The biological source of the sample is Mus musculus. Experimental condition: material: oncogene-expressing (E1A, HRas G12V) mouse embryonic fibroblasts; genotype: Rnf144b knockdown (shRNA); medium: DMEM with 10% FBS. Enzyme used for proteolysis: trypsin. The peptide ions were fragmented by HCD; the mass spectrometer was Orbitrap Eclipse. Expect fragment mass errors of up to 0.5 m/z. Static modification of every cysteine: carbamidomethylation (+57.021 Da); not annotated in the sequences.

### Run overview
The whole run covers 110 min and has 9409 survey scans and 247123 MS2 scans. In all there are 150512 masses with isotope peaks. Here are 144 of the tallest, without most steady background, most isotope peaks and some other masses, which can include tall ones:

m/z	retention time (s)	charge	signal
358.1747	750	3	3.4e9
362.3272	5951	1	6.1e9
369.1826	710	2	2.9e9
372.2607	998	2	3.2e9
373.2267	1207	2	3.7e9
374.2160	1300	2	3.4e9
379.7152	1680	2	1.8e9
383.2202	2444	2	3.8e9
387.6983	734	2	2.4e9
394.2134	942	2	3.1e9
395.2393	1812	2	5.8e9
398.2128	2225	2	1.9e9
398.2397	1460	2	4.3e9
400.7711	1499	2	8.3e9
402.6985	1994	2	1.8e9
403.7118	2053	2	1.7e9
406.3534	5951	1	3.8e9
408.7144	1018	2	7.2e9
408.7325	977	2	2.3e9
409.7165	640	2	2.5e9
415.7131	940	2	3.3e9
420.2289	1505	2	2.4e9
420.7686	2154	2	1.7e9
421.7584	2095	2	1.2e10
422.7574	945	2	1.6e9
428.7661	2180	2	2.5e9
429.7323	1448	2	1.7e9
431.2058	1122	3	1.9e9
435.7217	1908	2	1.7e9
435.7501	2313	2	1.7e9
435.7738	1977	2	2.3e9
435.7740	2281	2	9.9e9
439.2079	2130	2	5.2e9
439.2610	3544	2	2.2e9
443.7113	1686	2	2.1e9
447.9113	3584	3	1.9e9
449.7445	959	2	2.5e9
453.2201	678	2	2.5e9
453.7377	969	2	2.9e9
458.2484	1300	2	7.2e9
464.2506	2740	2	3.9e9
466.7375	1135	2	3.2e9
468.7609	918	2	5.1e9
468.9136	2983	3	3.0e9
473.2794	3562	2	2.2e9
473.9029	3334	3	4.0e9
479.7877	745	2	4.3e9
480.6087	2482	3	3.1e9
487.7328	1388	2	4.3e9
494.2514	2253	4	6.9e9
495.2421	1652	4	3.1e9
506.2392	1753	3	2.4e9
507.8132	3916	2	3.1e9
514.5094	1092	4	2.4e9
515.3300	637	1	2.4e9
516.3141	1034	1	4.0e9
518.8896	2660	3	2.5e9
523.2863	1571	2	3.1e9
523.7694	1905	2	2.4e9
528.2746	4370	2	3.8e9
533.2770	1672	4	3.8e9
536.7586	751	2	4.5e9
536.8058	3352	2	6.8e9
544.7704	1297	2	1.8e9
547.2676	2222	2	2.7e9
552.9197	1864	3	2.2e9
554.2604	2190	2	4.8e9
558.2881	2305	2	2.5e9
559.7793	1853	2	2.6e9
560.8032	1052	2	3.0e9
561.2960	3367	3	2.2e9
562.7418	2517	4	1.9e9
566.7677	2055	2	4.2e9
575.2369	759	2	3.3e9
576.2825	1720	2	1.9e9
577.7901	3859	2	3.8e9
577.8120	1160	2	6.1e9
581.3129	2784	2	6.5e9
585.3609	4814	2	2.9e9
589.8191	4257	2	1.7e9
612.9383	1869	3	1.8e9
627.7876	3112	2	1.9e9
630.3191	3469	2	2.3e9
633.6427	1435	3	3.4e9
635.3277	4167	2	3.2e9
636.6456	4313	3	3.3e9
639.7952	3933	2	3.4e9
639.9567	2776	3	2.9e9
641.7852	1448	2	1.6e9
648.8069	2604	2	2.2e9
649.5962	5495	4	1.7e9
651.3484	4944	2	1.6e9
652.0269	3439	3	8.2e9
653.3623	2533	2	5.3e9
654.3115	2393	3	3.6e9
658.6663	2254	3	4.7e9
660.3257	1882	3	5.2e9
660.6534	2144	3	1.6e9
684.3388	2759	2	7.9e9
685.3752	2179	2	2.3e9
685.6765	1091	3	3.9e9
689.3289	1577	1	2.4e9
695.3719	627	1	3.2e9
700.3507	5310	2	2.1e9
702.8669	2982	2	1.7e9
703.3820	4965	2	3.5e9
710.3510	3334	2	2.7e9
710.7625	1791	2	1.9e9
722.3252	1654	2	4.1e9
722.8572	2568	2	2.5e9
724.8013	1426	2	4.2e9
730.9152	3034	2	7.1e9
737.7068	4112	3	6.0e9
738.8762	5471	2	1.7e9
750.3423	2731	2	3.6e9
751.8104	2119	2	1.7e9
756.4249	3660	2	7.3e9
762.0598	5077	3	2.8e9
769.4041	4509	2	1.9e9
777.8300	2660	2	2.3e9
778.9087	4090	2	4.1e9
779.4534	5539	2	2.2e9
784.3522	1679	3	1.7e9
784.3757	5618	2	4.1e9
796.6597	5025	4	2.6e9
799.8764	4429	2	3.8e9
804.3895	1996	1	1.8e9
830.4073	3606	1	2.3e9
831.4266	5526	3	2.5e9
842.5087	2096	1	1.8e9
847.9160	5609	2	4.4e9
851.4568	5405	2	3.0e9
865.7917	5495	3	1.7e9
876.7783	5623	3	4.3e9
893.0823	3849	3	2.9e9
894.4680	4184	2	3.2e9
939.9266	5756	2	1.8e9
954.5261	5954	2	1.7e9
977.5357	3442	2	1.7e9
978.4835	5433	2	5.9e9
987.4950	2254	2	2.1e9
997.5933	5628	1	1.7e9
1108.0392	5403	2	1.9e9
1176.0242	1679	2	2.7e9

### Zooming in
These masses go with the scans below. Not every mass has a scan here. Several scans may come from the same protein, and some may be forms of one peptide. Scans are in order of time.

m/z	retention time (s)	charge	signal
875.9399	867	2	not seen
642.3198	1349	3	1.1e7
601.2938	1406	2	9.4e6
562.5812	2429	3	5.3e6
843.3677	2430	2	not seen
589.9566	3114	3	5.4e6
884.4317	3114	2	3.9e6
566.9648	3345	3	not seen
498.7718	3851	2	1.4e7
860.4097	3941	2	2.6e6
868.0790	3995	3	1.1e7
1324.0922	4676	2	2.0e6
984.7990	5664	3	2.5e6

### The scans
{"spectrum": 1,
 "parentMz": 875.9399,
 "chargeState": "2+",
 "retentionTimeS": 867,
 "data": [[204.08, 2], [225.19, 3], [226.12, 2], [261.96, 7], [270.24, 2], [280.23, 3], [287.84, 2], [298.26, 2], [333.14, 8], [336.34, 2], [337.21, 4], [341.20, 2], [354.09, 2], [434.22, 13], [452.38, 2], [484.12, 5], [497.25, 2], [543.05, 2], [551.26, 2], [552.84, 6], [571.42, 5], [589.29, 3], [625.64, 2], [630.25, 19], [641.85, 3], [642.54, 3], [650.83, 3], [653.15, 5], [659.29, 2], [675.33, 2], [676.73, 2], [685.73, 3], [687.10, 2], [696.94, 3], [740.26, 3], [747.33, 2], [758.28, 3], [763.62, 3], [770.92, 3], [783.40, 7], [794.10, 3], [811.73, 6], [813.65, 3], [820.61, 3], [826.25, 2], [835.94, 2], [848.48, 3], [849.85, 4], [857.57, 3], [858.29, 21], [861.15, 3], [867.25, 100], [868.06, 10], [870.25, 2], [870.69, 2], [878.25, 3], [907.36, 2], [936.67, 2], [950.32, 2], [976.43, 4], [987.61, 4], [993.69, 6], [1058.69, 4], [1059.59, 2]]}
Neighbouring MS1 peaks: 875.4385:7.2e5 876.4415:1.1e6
Peptide: QGPVSHSATQQPVTADK - firm, 99%
Ions assigned:
- y3+, 333.14
- y4+, 434.22
- b6-NH3+, 589.29
- y6+, 630.25
- b7-H2O+, 675.33
- b8-NH3+, 747.33
- y7+, 758.28
- b9-NH3+, 848.48
- prec-H2O++, 867.25
- b10-NH3+, 976.43
- y9+, 987.61
- y10+, 1058.69
- y10+ M+1, 1059.59

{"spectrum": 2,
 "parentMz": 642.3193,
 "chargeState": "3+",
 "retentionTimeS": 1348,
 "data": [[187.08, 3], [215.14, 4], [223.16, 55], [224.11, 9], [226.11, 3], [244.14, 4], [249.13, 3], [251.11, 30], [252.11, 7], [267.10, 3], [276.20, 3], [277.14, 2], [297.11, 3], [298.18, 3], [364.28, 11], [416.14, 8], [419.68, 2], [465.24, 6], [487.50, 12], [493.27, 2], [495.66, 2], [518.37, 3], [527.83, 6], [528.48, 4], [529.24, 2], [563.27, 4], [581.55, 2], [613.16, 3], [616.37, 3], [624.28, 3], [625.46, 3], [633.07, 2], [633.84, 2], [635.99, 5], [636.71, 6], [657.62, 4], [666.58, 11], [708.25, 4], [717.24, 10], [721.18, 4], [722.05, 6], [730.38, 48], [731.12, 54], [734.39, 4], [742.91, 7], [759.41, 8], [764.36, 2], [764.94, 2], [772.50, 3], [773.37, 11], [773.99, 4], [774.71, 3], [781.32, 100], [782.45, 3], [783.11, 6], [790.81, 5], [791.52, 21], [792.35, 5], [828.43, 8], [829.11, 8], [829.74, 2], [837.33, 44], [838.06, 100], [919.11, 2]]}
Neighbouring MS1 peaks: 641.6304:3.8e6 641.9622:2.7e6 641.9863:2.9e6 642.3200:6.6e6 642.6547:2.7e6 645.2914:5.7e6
Peptide: SYLTPVRDEESESQRK with an M+1 precursor - good, 85%
Ions assigned:
- a2+, 223.16
- b2+, 251.11
- b3+, 364.28
- b4+, 465.24
- y12+++, 487.50
- y4+, 518.37
- y6-NH3+, 717.24
- y12++, 730.38
- y6+, 734.39
- y13++, 781.32
- y14-H2O++, 828.43
- y14++, 837.33
- y15++, 919.11

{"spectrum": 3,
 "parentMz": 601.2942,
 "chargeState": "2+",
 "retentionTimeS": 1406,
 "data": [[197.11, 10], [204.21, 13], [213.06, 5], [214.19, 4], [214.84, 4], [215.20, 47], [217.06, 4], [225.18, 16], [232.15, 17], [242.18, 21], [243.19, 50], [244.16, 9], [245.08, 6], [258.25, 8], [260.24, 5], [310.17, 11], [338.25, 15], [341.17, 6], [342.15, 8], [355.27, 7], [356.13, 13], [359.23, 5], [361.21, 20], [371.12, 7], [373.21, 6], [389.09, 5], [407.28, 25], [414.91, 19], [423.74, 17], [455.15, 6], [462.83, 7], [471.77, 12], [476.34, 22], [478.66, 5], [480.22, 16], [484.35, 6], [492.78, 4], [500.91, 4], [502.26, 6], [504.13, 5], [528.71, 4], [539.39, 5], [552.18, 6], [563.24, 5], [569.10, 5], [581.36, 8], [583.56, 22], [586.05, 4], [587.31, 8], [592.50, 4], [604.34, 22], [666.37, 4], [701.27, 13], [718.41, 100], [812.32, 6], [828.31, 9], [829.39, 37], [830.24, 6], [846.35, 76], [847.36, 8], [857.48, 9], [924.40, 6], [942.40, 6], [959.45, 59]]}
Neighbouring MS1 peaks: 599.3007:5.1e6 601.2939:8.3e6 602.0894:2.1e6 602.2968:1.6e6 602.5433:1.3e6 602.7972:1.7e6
Peptide: ELLQNQDEGR - firm, 99%
Ions assigned:
- a2+, 215.20
- b2-H2O+, 225.18
- y2+, 232.15
- b2+, 243.19
- b3-H2O+, 338.25
- b3+, 356.13
- y3+, 361.21
- y7++, 423.74
- y4+, 476.34
- y8++, 480.22
- b4+, 484.35
- b5-NH3+, 581.36
- y5-NH3+, 587.31
- y5+, 604.34
- y6-NH3+, 701.27
- y6+, 718.41
- y7-H2O+, 828.31
- y7-NH3+, 829.39
- y7-NH3+ M+1, 830.24
- y7+, 846.35
- y7+ M+1, 847.36
- y8+, 959.45

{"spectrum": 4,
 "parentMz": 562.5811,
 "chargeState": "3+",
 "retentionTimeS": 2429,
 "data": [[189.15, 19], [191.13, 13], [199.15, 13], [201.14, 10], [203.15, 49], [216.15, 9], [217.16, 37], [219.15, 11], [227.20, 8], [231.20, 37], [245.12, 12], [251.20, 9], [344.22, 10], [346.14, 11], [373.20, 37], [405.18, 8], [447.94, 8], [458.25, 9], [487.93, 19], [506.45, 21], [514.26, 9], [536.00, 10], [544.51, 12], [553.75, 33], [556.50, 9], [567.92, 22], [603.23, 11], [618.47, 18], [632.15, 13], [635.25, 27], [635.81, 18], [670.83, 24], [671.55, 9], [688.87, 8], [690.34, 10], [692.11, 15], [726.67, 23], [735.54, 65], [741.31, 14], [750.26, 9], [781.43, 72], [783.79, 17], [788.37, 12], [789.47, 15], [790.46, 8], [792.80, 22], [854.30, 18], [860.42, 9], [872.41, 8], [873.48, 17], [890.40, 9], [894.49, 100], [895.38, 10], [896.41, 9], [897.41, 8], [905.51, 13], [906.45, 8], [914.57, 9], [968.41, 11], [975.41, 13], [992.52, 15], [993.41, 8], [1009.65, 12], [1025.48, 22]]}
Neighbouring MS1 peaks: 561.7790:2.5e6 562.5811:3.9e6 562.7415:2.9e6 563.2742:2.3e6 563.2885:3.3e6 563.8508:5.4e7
Peptide: TDEAFFDSERDPEK - firm, 99%
Ions assigned:
- a2+, 189.15
- b2-H2O+, 199.15
- b2+, 217.16
- b3+, 346.14
- y3+, 373.20
- y10++, 635.25
- y11++, 670.83
- y12++, 735.54
- y13++, 792.80
- y7+, 860.42
- y8+, 975.41

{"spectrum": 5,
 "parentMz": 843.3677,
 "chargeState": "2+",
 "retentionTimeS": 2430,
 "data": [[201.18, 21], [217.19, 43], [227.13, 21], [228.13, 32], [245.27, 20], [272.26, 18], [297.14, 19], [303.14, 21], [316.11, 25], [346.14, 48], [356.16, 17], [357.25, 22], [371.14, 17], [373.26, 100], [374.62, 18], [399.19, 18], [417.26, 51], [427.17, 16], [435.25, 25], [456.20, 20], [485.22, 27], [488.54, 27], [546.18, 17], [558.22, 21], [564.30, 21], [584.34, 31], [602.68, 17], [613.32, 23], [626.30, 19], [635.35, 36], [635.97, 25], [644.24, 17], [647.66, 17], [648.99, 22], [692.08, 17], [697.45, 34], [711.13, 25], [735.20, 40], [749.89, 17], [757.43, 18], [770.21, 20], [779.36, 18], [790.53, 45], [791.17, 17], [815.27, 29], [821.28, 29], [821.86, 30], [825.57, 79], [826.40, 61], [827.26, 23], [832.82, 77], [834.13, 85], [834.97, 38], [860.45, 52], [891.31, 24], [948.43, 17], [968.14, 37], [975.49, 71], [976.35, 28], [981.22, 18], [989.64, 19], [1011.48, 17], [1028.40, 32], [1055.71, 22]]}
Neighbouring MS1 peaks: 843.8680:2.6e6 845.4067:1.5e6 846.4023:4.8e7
The same neutral mass as scan 4, at another charge and at about the same time. The peaks in common include that scan's b2+, b3+, y3+, y7+, y8+ and y10++.
Peptide: TDEAFFDSERDPEK - firm, 99%
Ions assigned:
- b2+, 217.19
- b3+, 346.14
- y3+, 373.26
- b4-H2O+, 399.19
- b4+, 417.26
- b5-H2O+, 546.18
- b5+, 564.30
- y10++, 635.35
- y5+, 644.24
- prec-H2O++, 834.13
- y7+, 860.45
- y8+, 975.49
- y8+ M+1, 976.35

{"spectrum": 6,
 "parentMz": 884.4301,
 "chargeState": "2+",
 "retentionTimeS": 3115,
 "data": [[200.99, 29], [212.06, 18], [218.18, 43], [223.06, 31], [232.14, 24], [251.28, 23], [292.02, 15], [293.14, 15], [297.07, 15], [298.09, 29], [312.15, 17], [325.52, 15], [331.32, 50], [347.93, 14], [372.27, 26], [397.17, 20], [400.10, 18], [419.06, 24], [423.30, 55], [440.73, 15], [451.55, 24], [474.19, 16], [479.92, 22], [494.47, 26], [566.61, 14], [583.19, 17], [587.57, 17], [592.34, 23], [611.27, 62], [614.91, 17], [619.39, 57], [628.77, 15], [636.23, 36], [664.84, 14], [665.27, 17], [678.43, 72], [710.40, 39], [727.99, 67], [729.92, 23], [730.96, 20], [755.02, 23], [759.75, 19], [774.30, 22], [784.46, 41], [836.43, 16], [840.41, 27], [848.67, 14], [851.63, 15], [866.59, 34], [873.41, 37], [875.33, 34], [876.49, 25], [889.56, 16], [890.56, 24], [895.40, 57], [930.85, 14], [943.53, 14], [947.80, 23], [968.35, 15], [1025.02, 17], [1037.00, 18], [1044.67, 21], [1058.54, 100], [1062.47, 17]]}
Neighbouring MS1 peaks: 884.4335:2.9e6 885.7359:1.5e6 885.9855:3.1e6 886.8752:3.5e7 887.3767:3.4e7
Peptide: SLLHCVYGCPSYIAK - firm, 99%
Ions assigned:
- b2+, 200.99
- y2+, 218.18
- y3+, 331.32
- a4+, 423.30
- y4+, 494.47
- b5+, 611.27
- y6+, 678.43
- b6+, 710.40
- y12++, 727.99
- y13++, 784.46
- b7+, 873.41
- prec-H2O++, 875.33
- y8+, 895.40
- y9+, 1058.54

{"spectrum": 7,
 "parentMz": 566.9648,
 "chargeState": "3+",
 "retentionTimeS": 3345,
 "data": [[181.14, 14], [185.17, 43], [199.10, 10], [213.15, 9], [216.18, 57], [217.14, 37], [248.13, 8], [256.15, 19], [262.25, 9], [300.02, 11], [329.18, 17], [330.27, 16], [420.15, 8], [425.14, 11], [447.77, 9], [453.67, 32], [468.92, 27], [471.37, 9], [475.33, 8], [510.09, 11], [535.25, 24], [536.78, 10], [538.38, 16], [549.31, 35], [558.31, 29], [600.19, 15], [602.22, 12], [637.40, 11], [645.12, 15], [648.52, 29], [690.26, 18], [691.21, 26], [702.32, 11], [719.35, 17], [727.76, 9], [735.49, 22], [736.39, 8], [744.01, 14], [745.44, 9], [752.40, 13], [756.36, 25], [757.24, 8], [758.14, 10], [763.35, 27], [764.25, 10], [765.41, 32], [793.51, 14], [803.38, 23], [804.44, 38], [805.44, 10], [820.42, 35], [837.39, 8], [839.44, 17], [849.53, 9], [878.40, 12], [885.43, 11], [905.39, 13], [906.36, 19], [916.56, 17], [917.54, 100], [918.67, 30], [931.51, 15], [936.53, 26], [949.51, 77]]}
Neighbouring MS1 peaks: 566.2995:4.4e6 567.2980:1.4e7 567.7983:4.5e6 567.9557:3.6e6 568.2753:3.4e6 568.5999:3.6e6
Peptide: RGVLSSYPSDVISYR - good, 90%
Ions assigned:
- y7++, 420.15
- y3+, 425.14
- y8++, 468.92
- y4+, 538.38
- y5+ or y11++, 637.40
- y6+, 752.40
- y7+, 839.44
- y8+, 936.53

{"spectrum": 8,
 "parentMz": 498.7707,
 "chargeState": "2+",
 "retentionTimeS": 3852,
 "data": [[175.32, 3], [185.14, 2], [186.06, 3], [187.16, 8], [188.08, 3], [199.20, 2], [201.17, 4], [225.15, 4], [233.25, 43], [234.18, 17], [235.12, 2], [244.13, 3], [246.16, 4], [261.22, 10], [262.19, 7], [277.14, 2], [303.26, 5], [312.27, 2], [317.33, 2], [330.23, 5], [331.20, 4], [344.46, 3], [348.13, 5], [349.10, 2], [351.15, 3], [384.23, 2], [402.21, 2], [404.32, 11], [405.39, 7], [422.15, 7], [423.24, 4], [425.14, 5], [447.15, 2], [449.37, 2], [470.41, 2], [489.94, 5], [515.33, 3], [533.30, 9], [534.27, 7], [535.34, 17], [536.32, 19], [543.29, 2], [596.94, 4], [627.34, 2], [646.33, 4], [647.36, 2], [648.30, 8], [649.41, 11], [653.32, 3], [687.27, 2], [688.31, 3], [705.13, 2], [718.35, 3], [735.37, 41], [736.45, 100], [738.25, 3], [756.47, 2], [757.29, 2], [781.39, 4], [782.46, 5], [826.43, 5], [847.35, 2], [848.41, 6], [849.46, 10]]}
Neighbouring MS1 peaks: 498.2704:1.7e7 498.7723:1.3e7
Peptide: FLSILCSR with an M+1 precursor - fair, 65%; FISLSTSGGK - speculative, 20%
The fragments do not clearly separate these candidates.
Ions assigned (best match):
- a2+, 233.25
- b2+, 261.22
- b3-H2O+, 330.23
- b3+, 348.13
- y3+, 422.15
- y4+, 535.34
- y5+, 648.30
- y6-NH3+, 718.35
- y6+, 735.37
- y7+, 848.41

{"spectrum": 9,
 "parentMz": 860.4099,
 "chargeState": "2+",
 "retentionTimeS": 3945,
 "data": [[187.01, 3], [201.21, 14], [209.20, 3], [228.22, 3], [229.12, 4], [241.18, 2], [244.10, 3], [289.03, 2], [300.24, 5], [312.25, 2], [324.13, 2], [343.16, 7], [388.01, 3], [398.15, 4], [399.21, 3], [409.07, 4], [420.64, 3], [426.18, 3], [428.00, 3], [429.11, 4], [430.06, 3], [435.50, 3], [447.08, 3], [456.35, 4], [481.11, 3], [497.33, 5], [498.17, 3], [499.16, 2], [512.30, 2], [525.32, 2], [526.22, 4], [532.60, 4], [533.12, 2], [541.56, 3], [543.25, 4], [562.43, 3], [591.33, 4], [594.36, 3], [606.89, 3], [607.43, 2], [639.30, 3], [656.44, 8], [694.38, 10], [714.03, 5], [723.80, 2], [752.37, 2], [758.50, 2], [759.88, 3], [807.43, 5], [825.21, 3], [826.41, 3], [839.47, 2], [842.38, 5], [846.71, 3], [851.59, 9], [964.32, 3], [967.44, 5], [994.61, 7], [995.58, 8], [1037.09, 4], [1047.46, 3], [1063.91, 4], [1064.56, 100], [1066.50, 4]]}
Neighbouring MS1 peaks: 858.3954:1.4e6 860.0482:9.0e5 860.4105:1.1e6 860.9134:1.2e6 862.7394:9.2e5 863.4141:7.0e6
Peptide: SLVENLPCISCASNR - firm, 99%
Ions assigned:
- b2+, 201.21
- b3+, 300.24
- b5-H2O+, 525.32
- b5-NH3+, 526.22
- b5+, 543.25
- y5+, 607.43
- b6-NH3+, 639.30
- b6+, 656.44
- y6+, 694.38
- y7+, 807.43
- prec-H2O++, 851.59
- y8+, 967.44
- y9-NH3+, 1047.46
- y9+, 1064.56

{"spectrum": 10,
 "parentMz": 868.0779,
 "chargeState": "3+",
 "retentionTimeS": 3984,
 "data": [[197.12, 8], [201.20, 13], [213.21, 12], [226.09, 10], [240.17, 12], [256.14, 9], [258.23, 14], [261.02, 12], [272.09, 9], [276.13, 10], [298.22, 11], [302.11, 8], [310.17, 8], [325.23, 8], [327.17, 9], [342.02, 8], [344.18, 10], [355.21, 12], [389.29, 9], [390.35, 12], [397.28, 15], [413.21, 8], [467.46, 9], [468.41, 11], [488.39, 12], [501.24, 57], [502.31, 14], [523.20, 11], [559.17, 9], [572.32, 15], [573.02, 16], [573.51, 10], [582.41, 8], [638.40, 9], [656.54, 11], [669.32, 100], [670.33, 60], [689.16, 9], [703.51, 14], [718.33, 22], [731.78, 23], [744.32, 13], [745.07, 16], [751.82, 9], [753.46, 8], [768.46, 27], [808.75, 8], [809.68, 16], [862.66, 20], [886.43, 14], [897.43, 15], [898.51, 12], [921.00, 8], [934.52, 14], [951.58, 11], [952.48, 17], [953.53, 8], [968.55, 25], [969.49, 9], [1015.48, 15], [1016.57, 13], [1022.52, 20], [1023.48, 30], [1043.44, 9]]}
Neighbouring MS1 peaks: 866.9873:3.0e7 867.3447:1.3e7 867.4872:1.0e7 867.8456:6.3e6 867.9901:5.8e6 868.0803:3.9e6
Peptide: VPPPPETPAEEMETEAEVPAPQEK - firm, 99%
Ions assigned:
- b2+, 197.12
- y2+, 276.13
- y4+, 501.24
- y4+ M+1, 502.31
- y5+, 572.32
- b12++, 638.40
- y6+, 669.32
- b7+, 718.33
- b14-H2O++, 744.32
- b14++, 753.46
- y7+, 768.46
- b9+, 886.43
- y8+, 897.43
- y9+, 968.55
- y9+ M+1, 969.49
- b10+, 1015.48

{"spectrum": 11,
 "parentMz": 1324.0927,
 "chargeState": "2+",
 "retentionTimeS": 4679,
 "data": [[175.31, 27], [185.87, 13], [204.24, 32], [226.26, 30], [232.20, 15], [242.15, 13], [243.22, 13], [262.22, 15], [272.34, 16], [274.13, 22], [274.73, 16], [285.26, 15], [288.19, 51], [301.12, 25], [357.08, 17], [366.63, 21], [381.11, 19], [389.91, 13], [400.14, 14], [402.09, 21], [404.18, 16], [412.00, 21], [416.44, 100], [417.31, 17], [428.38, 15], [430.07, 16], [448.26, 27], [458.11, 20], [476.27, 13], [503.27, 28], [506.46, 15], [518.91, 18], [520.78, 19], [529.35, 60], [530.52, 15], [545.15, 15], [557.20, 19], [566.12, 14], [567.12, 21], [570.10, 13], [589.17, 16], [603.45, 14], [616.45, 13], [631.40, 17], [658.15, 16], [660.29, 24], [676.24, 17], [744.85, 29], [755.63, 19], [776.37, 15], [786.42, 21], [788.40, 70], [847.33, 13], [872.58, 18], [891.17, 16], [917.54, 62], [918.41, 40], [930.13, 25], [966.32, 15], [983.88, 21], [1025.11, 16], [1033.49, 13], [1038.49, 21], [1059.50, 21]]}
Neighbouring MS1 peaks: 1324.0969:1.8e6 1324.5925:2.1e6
Peptide: WTCASSSSSPQYNICEQMIQIR with an M+1 precursor - good, 90%
Ions assigned:
- y1+, 175.31
- b2+ or y2+, 288.19
- y3+, 416.44
- y3+ M+1, 417.31
- b3-H2O+, 430.07
- b3+, 448.26
- y4+, 529.35
- y4+ M+1, 530.52
- y5+, 660.29
- y6+, 788.40
- y7+, 917.54
- y7+ M+1, 918.41
- b10-H2O+, 1033.49
- y8-H2O+, 1059.50

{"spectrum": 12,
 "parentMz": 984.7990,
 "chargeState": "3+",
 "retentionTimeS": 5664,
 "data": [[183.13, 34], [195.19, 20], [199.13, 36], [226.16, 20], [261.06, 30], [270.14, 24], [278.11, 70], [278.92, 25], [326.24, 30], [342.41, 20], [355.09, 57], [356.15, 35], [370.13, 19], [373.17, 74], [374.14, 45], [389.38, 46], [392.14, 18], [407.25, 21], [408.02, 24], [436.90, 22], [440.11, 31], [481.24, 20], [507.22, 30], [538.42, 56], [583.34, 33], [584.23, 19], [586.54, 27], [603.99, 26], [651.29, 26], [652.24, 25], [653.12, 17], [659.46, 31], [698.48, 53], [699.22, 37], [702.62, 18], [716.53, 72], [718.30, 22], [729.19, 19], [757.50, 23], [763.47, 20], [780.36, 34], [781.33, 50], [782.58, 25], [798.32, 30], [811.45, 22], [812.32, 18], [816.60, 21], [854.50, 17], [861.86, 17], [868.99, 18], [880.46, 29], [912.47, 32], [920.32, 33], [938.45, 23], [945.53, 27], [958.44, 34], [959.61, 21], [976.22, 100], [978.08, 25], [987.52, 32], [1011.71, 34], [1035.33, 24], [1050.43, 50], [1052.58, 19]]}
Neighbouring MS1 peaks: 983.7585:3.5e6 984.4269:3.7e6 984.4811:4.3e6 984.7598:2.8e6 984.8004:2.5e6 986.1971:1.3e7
Peptide: none found

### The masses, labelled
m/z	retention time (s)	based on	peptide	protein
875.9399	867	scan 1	QGPVSHSATQQPVTADK	Wac
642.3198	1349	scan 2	SYLTPVRDEESESQRK with an M+1 precursor	Ppp1r12a
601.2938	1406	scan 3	ELLQNQDEGR	Edc4
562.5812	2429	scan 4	TDEAFFDSERDPEK	Heatr1
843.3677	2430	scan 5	TDEAFFDSERDPEK	Heatr1
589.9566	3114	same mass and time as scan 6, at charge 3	SLLHCVYGCPSYIAK	Heatr1
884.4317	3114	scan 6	SLLHCVYGCPSYIAK	Heatr1
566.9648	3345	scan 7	RGVLSSYPSDVISYR	Pms2
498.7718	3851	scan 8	FLSILCSR with an M+1 precursor (uncertain)	Anxa4, if the peptide is right
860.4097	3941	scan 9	SLVENLPCISCASNR	Plxnb2
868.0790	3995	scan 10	VPPPPETPAEEMETEAEVPAPQEK	Pelp1
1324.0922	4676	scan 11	WTCASSSSSPQYNICEQMIQIR with an M+1 precursor	Cyfip1
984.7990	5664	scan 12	unassigned	-

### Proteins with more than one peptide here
- Scans 4, 5 and 6: 2 peptides of HEAT repeat-containing protein 1 (Heatr1, G3X9B1). These scans cover residues 1002-1016 and 1973-1986 of its 2143 residues.